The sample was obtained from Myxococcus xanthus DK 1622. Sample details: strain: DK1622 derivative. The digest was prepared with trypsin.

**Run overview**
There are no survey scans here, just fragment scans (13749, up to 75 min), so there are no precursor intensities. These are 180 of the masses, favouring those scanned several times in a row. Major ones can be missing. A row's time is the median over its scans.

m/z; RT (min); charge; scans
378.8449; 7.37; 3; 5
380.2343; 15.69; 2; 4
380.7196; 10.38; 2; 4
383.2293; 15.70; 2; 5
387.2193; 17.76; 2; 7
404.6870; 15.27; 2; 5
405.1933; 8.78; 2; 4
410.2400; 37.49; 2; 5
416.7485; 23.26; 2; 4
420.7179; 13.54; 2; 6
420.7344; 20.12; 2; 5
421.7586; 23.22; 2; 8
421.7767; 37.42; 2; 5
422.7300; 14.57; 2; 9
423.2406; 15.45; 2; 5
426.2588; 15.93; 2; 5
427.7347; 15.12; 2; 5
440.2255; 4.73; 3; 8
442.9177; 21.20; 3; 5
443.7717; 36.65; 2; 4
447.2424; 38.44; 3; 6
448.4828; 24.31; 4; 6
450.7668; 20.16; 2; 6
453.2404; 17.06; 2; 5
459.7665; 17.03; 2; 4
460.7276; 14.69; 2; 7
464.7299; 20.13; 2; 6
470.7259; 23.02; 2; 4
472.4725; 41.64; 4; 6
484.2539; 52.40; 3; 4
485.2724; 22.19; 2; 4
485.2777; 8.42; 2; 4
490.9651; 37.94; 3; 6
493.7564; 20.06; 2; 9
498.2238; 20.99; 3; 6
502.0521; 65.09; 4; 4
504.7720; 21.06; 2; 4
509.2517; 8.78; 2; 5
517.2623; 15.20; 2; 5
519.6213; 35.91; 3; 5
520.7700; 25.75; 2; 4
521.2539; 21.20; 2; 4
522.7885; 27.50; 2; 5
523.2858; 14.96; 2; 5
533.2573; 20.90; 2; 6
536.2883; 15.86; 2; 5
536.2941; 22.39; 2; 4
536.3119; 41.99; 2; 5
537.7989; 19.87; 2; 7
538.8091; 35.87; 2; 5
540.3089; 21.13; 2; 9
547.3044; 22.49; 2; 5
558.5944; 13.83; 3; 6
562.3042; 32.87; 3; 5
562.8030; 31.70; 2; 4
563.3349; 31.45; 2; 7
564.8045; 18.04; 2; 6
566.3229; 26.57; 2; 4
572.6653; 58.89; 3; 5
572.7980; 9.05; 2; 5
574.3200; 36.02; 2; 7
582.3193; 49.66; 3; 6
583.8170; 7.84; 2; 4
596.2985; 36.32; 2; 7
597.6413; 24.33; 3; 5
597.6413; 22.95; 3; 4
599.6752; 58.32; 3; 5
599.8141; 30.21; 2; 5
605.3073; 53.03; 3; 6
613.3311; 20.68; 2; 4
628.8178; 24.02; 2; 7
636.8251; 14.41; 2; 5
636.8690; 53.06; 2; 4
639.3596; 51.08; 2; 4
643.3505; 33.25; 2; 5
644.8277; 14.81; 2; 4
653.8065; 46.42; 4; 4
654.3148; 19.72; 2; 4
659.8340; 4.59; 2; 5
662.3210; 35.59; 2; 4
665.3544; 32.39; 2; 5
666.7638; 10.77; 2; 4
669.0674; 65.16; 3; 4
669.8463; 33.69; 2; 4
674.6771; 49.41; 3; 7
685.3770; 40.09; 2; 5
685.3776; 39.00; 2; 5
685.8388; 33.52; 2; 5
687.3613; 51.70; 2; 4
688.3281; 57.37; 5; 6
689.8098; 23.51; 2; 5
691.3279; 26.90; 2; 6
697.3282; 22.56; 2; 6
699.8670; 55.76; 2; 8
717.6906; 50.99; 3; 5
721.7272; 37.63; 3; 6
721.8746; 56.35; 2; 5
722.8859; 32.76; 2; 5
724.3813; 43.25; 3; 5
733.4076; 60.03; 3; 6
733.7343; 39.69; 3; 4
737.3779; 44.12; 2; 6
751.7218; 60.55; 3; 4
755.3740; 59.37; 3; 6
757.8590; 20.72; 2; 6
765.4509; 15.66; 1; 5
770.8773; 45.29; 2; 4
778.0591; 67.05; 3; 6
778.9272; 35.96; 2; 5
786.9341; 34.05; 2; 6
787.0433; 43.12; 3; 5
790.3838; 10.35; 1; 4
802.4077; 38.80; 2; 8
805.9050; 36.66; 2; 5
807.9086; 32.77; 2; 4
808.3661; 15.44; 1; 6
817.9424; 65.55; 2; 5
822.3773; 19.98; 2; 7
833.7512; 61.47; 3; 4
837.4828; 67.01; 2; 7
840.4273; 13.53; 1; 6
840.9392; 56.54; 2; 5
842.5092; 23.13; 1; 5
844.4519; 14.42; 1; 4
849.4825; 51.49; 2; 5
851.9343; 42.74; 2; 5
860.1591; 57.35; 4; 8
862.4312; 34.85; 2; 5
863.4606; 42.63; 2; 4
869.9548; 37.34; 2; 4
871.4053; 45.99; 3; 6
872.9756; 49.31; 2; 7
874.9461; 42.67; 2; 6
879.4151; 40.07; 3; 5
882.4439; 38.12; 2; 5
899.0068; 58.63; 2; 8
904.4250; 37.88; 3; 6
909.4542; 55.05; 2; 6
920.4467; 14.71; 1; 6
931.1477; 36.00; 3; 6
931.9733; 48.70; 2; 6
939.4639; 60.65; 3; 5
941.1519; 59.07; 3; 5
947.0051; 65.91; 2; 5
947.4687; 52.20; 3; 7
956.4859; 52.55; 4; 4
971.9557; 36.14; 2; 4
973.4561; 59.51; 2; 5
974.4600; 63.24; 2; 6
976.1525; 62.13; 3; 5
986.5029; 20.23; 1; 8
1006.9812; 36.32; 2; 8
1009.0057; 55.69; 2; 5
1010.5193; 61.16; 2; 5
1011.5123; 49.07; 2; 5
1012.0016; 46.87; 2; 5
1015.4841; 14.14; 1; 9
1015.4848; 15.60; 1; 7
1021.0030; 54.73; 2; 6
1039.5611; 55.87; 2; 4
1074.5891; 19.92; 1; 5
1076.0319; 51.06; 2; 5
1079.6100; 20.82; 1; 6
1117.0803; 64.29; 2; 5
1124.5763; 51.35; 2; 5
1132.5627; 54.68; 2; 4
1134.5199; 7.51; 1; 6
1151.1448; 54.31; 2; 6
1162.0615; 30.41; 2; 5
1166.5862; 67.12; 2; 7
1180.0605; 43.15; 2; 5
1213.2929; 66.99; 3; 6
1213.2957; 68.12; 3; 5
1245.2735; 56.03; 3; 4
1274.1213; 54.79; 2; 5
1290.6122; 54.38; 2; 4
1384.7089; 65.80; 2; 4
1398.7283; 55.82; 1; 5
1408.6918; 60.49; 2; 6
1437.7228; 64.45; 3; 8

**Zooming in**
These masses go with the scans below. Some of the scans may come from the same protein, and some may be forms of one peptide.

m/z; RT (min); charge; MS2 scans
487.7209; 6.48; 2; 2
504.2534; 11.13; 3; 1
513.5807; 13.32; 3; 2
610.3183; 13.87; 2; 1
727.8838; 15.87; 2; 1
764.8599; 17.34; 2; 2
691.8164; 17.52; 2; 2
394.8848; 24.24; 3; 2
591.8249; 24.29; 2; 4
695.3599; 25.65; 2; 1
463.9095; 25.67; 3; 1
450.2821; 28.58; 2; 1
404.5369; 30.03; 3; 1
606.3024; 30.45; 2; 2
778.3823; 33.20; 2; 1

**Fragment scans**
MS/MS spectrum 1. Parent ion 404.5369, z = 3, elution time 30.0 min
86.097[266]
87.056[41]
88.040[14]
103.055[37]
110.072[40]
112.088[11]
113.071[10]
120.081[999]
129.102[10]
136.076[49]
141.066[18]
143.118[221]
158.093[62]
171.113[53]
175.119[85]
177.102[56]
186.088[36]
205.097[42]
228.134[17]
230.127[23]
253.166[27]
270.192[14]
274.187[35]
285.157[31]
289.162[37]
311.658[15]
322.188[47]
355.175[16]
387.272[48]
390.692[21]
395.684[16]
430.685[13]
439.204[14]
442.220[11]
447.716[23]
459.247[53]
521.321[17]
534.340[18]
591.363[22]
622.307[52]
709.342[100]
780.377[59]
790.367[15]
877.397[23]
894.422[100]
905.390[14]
Assignments:
* 120.081 = immonium F
* 86.097 = immonium L/I
* 143.118 = internal GI-28
* 894.422 = y(7)
* 709.342 = y(5)
* 175.119 = y(1)
* 158.093 = y(1)-17
* 780.377 = y(6)
* 177.102 = a(2)
* 171.113 = internal GI
* 459.247 = y(3)
* 622.307 = y(4)
* 136.076 = immonium Y
* 322.188 = y(2)
* 205.097 = b(2)
* 87.056 = immonium N
* 110.072 = immonium H
* 186.088 = internal NA
* 285.157 = internal GIN
* 877.397 = y(7)-17
* 230.127 = y(3)(2+)
* 447.716 = y(7)(2+)
* 390.692 = y(6)(2+)
* 228.134 = internal IN
* 355.175 = y(5)(2+)
* 311.658 = y(4)(2+)
* 439.204 = y(7)-17(2+)
* 442.220 = y(3)-17
* 112.088 = immonium R-17
Leading candidate: FGINASYHFR
Confidence: confident, 99%
Not ruled out: -

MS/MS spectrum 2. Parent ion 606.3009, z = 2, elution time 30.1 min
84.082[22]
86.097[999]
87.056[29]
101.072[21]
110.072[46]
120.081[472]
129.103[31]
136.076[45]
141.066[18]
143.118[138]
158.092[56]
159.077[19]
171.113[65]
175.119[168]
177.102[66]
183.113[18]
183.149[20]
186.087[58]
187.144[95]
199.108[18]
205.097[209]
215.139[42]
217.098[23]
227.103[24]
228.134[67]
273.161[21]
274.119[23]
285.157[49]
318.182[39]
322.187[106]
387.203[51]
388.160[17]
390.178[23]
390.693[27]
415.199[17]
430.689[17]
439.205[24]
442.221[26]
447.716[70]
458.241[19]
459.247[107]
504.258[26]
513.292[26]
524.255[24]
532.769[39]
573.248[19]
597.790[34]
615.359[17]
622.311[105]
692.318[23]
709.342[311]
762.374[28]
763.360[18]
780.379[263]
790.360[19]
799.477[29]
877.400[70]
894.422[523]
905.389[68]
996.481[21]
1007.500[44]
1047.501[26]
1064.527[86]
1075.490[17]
Same neutral mass as scan 1, at another charge and at about the same time. The peaks in common include scan 1's y(2), y(3), y(4), y(5), y(6), y(6)(2+), y(7) and y(7)(2+).
Assignments:
* 86.097 = immonium L/I
* 894.422 = y(7)
* 120.081 = immonium F
* 709.342 = y(5)
* 780.379 = y(6)
* 205.097 = b(2)
* 175.119 = y(1)
* 143.118 = internal GI-28
* 459.247 = y(3)
* 322.187 = y(2)
* 622.311 = y(4)
* 1064.527 = y(9)
* 447.716 = y(7)(2+)
* 877.400 = y(7)-17
* 228.134 = internal IN
* 177.102 = a(2)
* 171.113 = internal GI
* 186.087 = internal NA
* 158.092 = y(1)-17
* 285.157 = internal GIN
* 110.072 = immonium H
* 136.076 = immonium Y
* 1007.500 = y(8)
* 532.769 = y(9)(2+)
* 318.182 = b(3)
* 597.790 = prec-17(2+)
* 87.056 = immonium N
* 762.374 = y(6)-18
* 390.693 = y(6)(2+)
* 504.258 = y(8)(2+)
* 1047.501 = y(9)-17
* 442.221 = y(3)-17
* 439.205 = y(7)-17(2+)
* 524.255 = y(9)-17(2+)
* 692.318 = y(5)-17
* 159.077 = internal AS
* 141.066 = internal AS-18
* 763.360 = y(6)-17
* 388.160 = internal SYH
* 415.199 = b(4)-17
Leading candidate: FGINASYHFR
Confidence: confident, 99%
Not ruled out: -

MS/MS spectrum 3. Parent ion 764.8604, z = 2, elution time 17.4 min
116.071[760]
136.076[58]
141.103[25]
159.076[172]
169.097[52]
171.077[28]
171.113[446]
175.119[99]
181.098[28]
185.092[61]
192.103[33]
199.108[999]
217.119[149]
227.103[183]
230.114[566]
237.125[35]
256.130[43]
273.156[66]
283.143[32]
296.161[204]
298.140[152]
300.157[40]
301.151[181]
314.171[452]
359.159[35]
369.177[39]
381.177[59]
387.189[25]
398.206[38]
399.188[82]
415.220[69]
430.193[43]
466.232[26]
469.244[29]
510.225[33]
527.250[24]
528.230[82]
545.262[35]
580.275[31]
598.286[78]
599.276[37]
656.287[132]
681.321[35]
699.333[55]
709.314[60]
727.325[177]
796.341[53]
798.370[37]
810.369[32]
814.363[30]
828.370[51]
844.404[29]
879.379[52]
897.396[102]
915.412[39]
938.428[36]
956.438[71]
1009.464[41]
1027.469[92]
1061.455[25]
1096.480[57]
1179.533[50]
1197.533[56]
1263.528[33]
Assignments:
* 199.108 = y(2)-18
* 116.071 = y(1)
* 230.114 = b(3)
* 314.171 = y(3)
* 296.161 = y(3)-18
* 301.151 = b(4)
* 159.076 = b(2)
* 298.140 = internal PAE
* 217.119 = y(2)
* 656.287 = internal PAETEQ
* 1027.469 = b(11)
* 528.230 = internal PAETE
* 399.188 = internal PAET
* 598.286 = b(7)
* 956.438 = b(10)
* 415.220 = y(4)
* 273.156 = a(4)
* 1096.480 = b(12)-18
* 1197.533 = b(13)-18
* 699.333 = b(8)
* 169.097 = internal AP
* 828.370 = b(9)
* 430.193 = internal TEQA
* 1009.464 = b(11)-18
* 300.157 = internal TPT
* 369.177 = internal APAE
* 398.206 = b(5)
* 938.428 = b(10)-18
* 681.321 = b(8)-18
* 359.159 = internal TEQ
* 810.369 = b(9)-18
* 283.143 = b(4)-18
* 580.275 = b(7)-18
* 469.244 = b(6)
* 141.103 = internal AP-28
* 387.189 = internal STPT
Leading candidate: TGAAPAETEQASTPTP
Confidence: confident, 99%
Not ruled out: -

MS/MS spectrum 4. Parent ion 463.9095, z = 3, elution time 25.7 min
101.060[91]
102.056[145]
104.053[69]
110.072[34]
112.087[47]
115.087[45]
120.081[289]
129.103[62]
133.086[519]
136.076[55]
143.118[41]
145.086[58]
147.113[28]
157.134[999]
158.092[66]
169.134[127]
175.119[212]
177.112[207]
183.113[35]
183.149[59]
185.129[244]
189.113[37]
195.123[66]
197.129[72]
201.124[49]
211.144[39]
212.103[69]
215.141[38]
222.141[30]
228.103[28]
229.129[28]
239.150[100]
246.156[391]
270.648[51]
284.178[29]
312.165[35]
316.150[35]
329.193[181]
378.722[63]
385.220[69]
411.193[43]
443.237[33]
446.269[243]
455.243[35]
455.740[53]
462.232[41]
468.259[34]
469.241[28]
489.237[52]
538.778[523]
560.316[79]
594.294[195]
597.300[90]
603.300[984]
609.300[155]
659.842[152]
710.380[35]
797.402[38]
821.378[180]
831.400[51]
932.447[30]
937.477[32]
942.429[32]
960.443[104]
Assignments:
* 157.134 = a(2)
* 603.300 = y(10)(2+)
* 538.778 = y(9)(2+)
* 246.156 = y(2)
* 120.081 = immonium F
* 185.129 = b(2)
* 175.119 = y(1)
* 594.294 = y(10)-18(2+)
* 821.378 = y(7)
* 609.300 = y(5)
* 659.842 = y(11)(2+)
* 102.056 = immonium E
* 385.220 = internal EVR
* 158.092 = y(1)-17
* 455.740 = b(8)-18(2+)
* 112.087 = immonium R-17
* 411.193 = y(7)(2+)
* 462.232 = y(4)
* 468.259 = internal VRPD
* 229.129 = y(2)-17
Leading candidate: ALEVRPDFSEAR
Confidence: confident, 99%
Not ruled out: -

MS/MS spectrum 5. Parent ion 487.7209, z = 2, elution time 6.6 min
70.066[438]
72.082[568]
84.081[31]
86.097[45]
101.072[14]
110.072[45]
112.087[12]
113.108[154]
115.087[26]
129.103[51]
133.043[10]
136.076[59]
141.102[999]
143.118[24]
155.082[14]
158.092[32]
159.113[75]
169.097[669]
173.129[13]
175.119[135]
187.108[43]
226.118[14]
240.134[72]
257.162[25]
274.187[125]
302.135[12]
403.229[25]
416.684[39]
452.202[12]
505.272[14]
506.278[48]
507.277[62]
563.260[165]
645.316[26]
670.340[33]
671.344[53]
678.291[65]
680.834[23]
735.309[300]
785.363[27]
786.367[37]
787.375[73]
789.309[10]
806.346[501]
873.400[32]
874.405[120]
Assignments:
* 141.102 = a(2)
* 169.097 = b(2)
* 72.082 = immonium V
* 806.346 = y(7)
* 70.066 = immonium P
* 735.309 = y(6)
* 175.119 = y(1)
* 274.187 = y(2)
* 240.134 = b(3)
* 158.092 = y(1)-17
* 257.162 = y(2)-17
* 302.135 = y(5)-17(2+)
* 452.202 = y(8)(2+)
* 112.087 = immonium R-17
* 133.043 = immonium C(cam)
Leading candidate: APADADC(+57.02)VR
Confidence: confident, 99%
Not ruled out: -

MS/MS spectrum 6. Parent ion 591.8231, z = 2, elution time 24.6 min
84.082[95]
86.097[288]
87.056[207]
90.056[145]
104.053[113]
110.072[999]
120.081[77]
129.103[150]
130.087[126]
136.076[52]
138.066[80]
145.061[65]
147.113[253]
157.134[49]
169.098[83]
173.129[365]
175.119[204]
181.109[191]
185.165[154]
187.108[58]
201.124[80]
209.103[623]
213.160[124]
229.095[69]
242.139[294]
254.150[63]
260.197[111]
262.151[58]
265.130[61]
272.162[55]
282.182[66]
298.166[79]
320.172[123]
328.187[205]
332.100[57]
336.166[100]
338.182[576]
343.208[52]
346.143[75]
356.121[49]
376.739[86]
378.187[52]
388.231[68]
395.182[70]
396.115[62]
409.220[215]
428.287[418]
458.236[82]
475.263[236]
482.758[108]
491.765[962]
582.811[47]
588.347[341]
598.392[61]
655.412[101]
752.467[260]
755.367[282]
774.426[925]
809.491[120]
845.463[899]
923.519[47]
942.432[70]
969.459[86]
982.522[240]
Assignments:
* 110.072 = immonium H
* 491.765 = y(9)(2+)
* 774.426 = y(7)
* 845.463 = y(8)
* 209.103 = internal HA
* 338.182 = b(3)
* 173.129 = a(2)
* 588.347 = y(6)
* 86.097 = immonium L/I
* 982.522 = y(9)
* 475.263 = y(5)
* 409.220 = b(4)
* 175.119 = y(1)
* 181.109 = internal HA-28
* 320.172 = b(3)-18
* 482.758 = y(9)-18(2+)
* 458.236 = y(5)-17
* 201.124 = b(2)
* 395.182 = internal HAW
* 388.231 = y(4)
* 145.061 = internal SG
Leading candidate: TVHAWLSGGVR
Confidence: confident, 99%
Not ruled out: -

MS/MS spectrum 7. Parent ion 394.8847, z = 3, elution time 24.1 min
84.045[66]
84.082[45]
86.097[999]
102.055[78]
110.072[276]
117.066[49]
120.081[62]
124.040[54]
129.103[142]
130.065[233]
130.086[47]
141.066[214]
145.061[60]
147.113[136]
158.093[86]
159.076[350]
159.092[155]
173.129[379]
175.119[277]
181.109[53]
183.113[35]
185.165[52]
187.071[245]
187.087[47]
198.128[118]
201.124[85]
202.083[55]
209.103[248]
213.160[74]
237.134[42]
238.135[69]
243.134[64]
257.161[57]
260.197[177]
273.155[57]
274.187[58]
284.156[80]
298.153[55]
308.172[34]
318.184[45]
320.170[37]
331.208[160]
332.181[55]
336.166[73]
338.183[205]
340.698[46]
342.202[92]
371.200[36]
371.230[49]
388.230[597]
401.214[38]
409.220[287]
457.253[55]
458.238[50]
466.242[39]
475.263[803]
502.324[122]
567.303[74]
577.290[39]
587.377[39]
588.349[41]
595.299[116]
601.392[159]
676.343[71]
The same neutral mass as scan 6, in a different charge state and at about the same time. Shared peaks include that scan's b(2), b(3), b(4), y(1), y(4), y(5) and y(6).
Assignments:
* 86.097 = immonium L/I
* 475.263 = y(5)
* 388.230 = y(4)
* 173.129 = a(2)
* 409.220 = b(4)
* 175.119 = y(1)
* 110.072 = immonium H
* 209.103 = internal HA
* 338.183 = b(3)
* 331.208 = y(3)
* 159.092 = immonium W
* 595.299 = b(5)
* 158.093 = y(1)-17
* 201.124 = b(2)
* 567.303 = a(5)
* 238.135 = y(5)(2+)
* 145.061 = internal SG
* 274.187 = y(2)
* 257.161 = y(2)-17
* 457.253 = y(5)-18
* 298.153 = b(5)(2+)
* 202.083 = internal SGG
* 181.109 = internal HA-28
* 458.238 = y(5)-17
* 117.066 = internal SG-28
* 237.134 = internal VH
* 588.349 = y(6)
* 577.290 = b(5)-18
* 320.170 = b(3)-18
* 371.200 = y(4)-17
* 183.113 = b(2)-18
* 308.172 = internal VHA
Leading candidate: TVHAWLSGGVR
Confidence: confident, 99%
Not ruled out: -

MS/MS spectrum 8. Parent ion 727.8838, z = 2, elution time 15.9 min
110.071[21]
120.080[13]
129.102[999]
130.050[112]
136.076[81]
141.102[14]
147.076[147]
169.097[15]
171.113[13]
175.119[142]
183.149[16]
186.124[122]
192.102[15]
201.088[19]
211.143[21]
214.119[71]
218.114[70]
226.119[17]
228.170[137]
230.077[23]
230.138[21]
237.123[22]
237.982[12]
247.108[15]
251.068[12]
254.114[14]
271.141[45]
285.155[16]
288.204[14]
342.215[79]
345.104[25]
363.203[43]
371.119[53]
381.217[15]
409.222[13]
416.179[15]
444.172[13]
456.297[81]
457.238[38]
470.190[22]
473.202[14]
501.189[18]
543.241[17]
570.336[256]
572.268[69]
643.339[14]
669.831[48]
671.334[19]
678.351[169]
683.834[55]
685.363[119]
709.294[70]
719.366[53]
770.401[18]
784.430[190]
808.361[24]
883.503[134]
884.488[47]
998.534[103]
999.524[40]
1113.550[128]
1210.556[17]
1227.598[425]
Assignments:
* 1227.598 = y(11)
* 570.336 = y(5)
* 784.430 = y(7)
* 678.351 = y(12)(2+)
* 175.119 = y(1)
* 228.170 = b(2)
* 883.503 = y(8)
* 1113.550 = y(10)
* 685.363 = y(6)
* 998.534 = y(9)
* 456.297 = y(4)
* 342.215 = b(3)
* 572.268 = b(5)
* 719.366 = prec-17(2+)
* 669.831 = y(12)-17(2+)
* 457.238 = b(4)
* 345.104 = internal NDD
* 230.077 = internal ND
* 211.143 = b(2)-17
* 671.334 = b(6)
* 770.401 = b(7)
* 1210.556 = y(11)-17
* 169.097 = internal PA
* 473.202 = internal KNDD
* 288.204 = y(2)
* 643.339 = a(6)
* 141.102 = internal PA-28
* 444.172 = internal NDDV
Leading candidate: VKNDDVVDNPAIR
Confidence: confident, 99%
Not ruled out: -

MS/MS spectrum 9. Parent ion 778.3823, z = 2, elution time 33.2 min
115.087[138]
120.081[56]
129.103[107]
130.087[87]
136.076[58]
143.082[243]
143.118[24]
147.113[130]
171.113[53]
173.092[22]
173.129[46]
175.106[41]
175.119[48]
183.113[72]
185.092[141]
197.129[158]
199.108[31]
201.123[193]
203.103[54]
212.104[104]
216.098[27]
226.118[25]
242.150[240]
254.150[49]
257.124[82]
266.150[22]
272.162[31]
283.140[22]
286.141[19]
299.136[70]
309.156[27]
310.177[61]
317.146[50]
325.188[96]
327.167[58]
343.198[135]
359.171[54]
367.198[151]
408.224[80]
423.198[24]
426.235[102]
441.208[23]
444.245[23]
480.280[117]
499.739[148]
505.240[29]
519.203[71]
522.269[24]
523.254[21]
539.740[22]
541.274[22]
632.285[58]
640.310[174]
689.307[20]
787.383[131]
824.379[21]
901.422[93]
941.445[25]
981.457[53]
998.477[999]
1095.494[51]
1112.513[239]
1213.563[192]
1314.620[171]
Assignments:
* 998.477 = y(8)
* 143.082 = b(2)
* 242.150 = b(3)
* 1112.513 = y(9)
* 201.123 = internal VT
* 1213.563 = y(10)
* 640.310 = y(5)
* 1314.620 = y(11)
* 367.198 = y(3)
* 499.739 = y(8)(2+)
* 185.092 = internal TT-18
* 115.087 = a(2)
* 343.198 = b(4)
* 787.383 = y(6)
* 147.113 = y(1)
* 480.280 = y(4)
* 129.103 = y(1)-18
* 212.104 = internal NP
* 426.235 = b(5)-18
* 325.188 = b(4)-18
* 901.422 = y(7)
* 130.087 = y(1)-17
* 183.113 = internal VT-18
* 519.203 = internal PNFC(+57.02)
* 299.136 = internal TTN-18
* 310.177 = y(2)
* 632.285 = internal PNFC(+57.02)L
* 136.076 = immonium Y
* 120.081 = immonium F
* 203.103 = internal TT
* 359.171 = internal PNF
* 171.113 = internal AV
* 981.457 = y(8)-17
* 1095.494 = y(9)-17
* 317.146 = internal TTN
* 254.150 = internal AVT-18
* 173.129 = internal VT-28
* 175.106 = internal TT-28
* 272.162 = internal AVT
* 216.098 = internal TN
* 143.118 = internal AV-28
* 444.245 = b(5)
* 689.307 = internal PNFC(+57.02)LG
Leading candidate: AAVTTNPNFC(+57.02)LGYK
Confidence: confident, 99%
Not ruled out: -

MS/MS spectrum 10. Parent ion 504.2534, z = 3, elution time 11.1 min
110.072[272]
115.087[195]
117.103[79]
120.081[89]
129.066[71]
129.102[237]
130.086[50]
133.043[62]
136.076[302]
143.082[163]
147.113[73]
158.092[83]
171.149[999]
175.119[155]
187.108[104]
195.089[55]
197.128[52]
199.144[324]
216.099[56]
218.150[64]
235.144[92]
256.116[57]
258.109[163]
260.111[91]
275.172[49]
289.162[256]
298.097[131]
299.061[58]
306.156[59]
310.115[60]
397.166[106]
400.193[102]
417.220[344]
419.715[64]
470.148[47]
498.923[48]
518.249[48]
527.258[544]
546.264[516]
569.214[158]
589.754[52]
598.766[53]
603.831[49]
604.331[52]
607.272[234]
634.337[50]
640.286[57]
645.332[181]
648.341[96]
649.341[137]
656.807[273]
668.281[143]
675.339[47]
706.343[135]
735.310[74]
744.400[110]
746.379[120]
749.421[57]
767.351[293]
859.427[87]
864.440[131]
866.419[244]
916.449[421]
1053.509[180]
Assignments:
* 171.149 = a(2)
* 527.258 = y(10)(2+)
* 546.264 = y(5)
* 916.449 = y(9)
* 417.220 = y(4)
* 199.144 = b(2)
* 767.351 = b(7)
* 656.807 = y(12)(2+)
* 110.072 = immonium H
* 289.162 = y(3)
* 866.419 = b(8)
* 607.272 = y(11)(2+)
* 645.332 = y(6)
* 1053.509 = y(10)
* 258.109 = internal EQ
* 175.119 = y(1)
* 706.343 = y(13)(2+)
* 298.097 = internal C(+57.02)H
* 744.400 = y(7)
* 397.166 = internal VC(+57.02)H
* 400.193 = y(4)-17
* 859.427 = y(8)
* 158.092 = y(1)-17
* 133.043 = immonium C(cam)
* 310.115 = internal HGD
* 195.089 = internal HG
* 518.249 = y(10)-18(2+)
* 470.148 = internal C(+57.02)HGD
Leading candidate: VVVC(+57.02)HGDVVEQGGR
Confidence: confident, 99%
Not ruled out: -

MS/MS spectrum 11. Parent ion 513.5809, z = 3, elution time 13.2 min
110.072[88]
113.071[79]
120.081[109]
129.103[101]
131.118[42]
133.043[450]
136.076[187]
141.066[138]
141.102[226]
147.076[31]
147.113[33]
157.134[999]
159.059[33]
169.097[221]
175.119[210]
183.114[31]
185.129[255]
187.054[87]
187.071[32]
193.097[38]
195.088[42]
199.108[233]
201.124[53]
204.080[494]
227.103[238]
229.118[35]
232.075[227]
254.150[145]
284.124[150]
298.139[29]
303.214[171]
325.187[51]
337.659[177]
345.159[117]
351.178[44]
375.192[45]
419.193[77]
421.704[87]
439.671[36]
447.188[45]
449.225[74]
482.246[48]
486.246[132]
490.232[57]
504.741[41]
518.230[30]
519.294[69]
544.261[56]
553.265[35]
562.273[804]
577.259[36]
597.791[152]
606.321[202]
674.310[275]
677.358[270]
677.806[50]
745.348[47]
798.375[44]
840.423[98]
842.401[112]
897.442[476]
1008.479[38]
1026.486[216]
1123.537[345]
Assignments:
* 157.134 = a(2)
* 562.273 = y(10)(2+)
* 204.080 = internal C(+57.02)A-28
* 897.442 = y(8)
* 133.043 = immonium C(cam)
* 1123.537 = y(10)
* 677.358 = y(6)
* 185.129 = b(2)
* 227.103 = internal PE
* 199.108 = internal PE-28
* 232.075 = internal C(+57.02)A
* 141.102 = internal AP-28
* 169.097 = internal AP
* 1026.486 = y(9)
* 175.119 = y(1)
* 606.321 = y(5)
* 136.076 = immonium Y
* 303.214 = y(2)
* 597.791 = y(11)(2+)
* 284.124 = internal PEG
* 345.159 = b(3)
* 840.423 = y(7)
* 449.225 = y(8)(2+)
* 519.294 = y(4)
* 677.806 = y(12)(2+)
* 447.188 = internal PEGY
* 504.741 = y(9)-18(2+)
* 1008.479 = y(9)-18
* 553.265 = y(10)-18(2+)
* 187.071 = internal EG
* 298.139 = internal APE
Leading candidate: ALC(+57.02)APEGYASSEKR
Confidence: confident, 99%
Not ruled out: -

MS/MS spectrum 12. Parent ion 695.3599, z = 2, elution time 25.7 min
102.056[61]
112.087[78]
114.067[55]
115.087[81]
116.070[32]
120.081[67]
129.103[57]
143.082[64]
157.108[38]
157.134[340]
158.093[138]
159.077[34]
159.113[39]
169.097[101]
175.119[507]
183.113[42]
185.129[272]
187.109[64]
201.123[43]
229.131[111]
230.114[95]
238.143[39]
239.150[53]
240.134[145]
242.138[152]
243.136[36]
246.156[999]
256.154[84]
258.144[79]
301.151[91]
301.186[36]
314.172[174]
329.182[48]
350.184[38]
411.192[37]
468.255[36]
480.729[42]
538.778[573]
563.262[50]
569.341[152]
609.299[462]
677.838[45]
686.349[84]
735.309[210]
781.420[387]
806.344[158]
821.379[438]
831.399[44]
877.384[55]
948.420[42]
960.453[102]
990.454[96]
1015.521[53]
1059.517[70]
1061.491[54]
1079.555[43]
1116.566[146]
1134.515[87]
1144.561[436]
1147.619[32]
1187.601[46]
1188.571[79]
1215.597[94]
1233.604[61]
Same neutral mass as scan 4, in a different charge state and at about the same time. Recurring here: that scan's b(2), y(1), y(2), y(5), y(7), y(7)(2+) and y(9)(2+).
Assignments:
* 246.156 = y(2)
* 538.778 = y(9)(2+)
* 175.119 = y(1)
* 609.299 = y(5)
* 821.379 = y(7)
* 1144.561 = b(10)
* 781.420 = b(7)
* 157.134 = a(2)
* 185.129 = b(2)
* 314.172 = b(3)
* 569.341 = b(5)
* 1116.566 = a(10)
* 158.093 = y(1)-17
* 229.131 = y(2)-17
* 960.453 = y(8)-17
* 1215.597 = b(11)
* 686.349 = prec-18(2+)
* 1188.571 = y(10)-17
* 112.087 = immonium R-17
* 1059.517 = y(9)-17
* 120.081 = immonium F
* 102.056 = immonium E
* 1015.521 = b(9)
* 1187.601 = a(11)
* 480.729 = y(8)-17(2+)
* 157.108 = y(1)-18
* 411.192 = y(7)(2+)
* 243.136 = internal LE
* 468.255 = internal VRPD
Leading candidate: ALEVRPDFSEAR
Confidence: confident, 99%
Not ruled out: -

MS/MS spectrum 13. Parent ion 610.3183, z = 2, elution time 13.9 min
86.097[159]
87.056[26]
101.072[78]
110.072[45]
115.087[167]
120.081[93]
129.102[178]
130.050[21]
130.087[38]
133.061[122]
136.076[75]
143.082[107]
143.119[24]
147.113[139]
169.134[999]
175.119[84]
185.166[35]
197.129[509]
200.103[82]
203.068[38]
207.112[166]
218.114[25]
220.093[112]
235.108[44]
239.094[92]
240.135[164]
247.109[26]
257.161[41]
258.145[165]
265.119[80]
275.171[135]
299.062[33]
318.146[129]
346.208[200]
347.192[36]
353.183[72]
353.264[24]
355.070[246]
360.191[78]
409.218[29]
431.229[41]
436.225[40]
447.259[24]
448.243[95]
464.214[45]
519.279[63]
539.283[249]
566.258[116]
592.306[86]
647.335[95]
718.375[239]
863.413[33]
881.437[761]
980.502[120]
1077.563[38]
Assignments:
* 881.437 = y(8)
* 539.283 = y(10)(2+)
* 718.375 = y(7)
* 129.102 = y(1)-18
* 115.087 = a(2)
* 258.145 = y(2)-18
* 240.135 = b(3)
* 147.113 = y(1)
* 980.502 = y(9)
* 143.082 = b(2)
* 448.243 = y(4)
* 647.335 = y(6)
* 101.072 = immonium Q
* 360.191 = internal PVY
* 136.076 = immonium Y
* 519.279 = y(5)
* 431.229 = internal APVY
* 1077.563 = y(10)
* 130.087 = y(1)-17
* 347.192 = y(3)
Leading candidate: AAPVYAQATAEK
Confidence: confident, 99%
Not ruled out: -

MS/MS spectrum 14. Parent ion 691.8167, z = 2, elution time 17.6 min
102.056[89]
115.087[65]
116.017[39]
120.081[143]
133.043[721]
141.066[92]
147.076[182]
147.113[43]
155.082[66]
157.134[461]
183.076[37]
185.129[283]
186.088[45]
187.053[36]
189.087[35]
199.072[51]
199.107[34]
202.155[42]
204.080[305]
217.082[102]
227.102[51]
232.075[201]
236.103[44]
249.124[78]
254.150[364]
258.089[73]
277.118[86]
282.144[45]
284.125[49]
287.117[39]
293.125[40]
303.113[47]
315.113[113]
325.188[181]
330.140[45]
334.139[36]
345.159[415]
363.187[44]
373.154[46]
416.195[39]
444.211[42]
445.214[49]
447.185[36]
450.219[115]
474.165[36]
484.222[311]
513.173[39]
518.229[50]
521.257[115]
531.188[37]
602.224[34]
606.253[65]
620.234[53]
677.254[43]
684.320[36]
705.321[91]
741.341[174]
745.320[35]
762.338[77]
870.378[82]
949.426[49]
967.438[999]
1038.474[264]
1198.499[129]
Compared with scan 11, this peptide measures about 156.10 Da lighter. Shared peaks include that scan's b(2) and b(3). Shifted by that mass: scan 11's y(2) to 147.113 (y(1) here), y(4) to 363.187 (y(3) here), y(5) to 450.219 (y(4) here), y(6) to 521.257 (y(5) here), y(7) to 684.320 (y(6) here).
Assignments:
* 967.438 = y(9)
* 133.043 = immonium C(cam)
* 157.134 = a(2)
* 345.159 = b(3)
* 484.222 = y(9)(2+)
* 204.080 = internal C(+57.02)A-28
* 185.129 = b(2)
* 1038.474 = y(10)
* 232.075 = internal C(+57.02)A
* 741.341 = y(7)
* 1198.499 = y(11)
* 521.257 = y(5)
* 450.219 = y(4)
* 217.082 = internal SE
* 102.056 = immonium E
* 870.378 = y(8)
* 227.102 = internal PE
* 199.072 = internal SE-18
* 949.426 = y(9)-18
* 284.125 = internal PEG
* 363.187 = y(3)
* 147.113 = y(1)
* 416.195 = b(4)
* 447.185 = internal PEGY
* 684.320 = y(6)
* 189.087 = internal SE-28
* 199.107 = internal PE-28
Leading candidate: ALC(+57.02)APEGYASSEK
Confidence: confident, 99%
Not ruled out: -

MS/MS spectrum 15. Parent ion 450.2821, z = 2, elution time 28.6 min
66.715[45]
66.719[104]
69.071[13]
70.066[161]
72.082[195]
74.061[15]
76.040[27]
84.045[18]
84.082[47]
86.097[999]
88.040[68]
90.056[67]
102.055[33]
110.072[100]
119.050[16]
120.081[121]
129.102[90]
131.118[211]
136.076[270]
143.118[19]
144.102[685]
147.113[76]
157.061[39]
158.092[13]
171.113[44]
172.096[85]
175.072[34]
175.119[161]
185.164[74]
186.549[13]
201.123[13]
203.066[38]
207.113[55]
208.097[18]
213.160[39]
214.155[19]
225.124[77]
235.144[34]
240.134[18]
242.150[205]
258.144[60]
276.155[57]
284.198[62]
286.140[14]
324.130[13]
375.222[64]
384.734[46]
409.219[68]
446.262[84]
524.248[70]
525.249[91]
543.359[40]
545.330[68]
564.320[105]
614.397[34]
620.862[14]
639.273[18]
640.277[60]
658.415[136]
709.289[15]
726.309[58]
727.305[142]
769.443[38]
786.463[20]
Assignments:
* 86.097 = immonium L/I
* 242.150 = b(2)
* 72.082 = immonium V
* 658.415 = y(6)
* 129.102 = y(1)-18
* 446.262 = y(4)
* 225.124 = b(2)-17
* 147.113 = y(1)
* 545.330 = y(5)
* 375.222 = y(3)
* 284.198 = internal LVA
* 258.144 = y(2)-18
* 276.155 = y(2)
* 84.082 = immonium K-17
* 384.734 = y(7)-18(2+)
* 769.443 = y(7)-17
* 102.055 = immonium E
* 786.463 = y(7)
* 214.155 = a(2)
* 84.045 = immonium E-18
Leading candidate: LQLVAVEK
Confidence: confident, 99%
Not ruled out: -

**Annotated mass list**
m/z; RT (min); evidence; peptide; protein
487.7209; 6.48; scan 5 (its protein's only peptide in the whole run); APADADC(+57.02)VR; Lipoprotein (Q1DA87) (rests on one peptide)
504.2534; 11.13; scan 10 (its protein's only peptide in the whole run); VVVC(+57.02)HGDVVEQGGR; DUF4336 domain-containing protein (Q1CXV2) (rests on one peptide)
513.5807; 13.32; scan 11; ALC(+57.02)APEGYASSEKR; Lipoprotein (Q1D427)
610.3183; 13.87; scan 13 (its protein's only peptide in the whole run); AAPVYAQATAEK; Carboxypeptidase Q (Q1DG40) (rests on one peptide)
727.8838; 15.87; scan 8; VKNDDVVDNPAIR; Uncharacterized protein (Q1D1D5)
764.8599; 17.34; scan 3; TGAAPAETEQASTPTP; Lipoprotein (Q1D427)
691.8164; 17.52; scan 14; ALC(+57.02)APEGYASSEK; Lipoprotein (Q1D427)
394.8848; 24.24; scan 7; TVHAWLSGGVR; Outer membrane protein beta-barrel domain-containing protein (Q1CVZ3)
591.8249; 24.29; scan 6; TVHAWLSGGVR; Outer membrane protein beta-barrel domain-containing protein (Q1CVZ3)
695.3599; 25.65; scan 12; ALEVRPDFSEAR; tgl
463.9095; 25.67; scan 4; ALEVRPDFSEAR; tgl
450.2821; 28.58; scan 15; LQLVAVEK; PBS lyase HEAT-like repeat protein (Q1D5Q3)
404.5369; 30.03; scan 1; FGINASYHFR; Outer membrane protein beta-barrel domain-containing protein (Q1CVZ3)
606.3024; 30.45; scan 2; FGINASYHFR; Outer membrane protein beta-barrel domain-containing protein (Q1CVZ3)
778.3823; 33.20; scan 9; AAVTTNPNFC(+57.02)LGYK; tgl

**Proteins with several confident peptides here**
- Scans 1, 2, 6 and 7: 2 peptides of Outer membrane protein beta-barrel domain-containing protein (MXAN_7317, Q1CVZ3). These scans cover residues 114-123 and 223-233 of its 238 residues.
- Scans 3, 11 and 14: 3 peptides of Lipoprotein (MXAN_4425, Q1D427). These scans cover residues 95-108 and 148-163 of its 163 residues.
- Scans 4, 9 and 12: 2 peptides of Social gliding motility protein Tgl (tgl, Q1D7T6). These scans cover residues 93-104 and 162-175 of its 253 residues.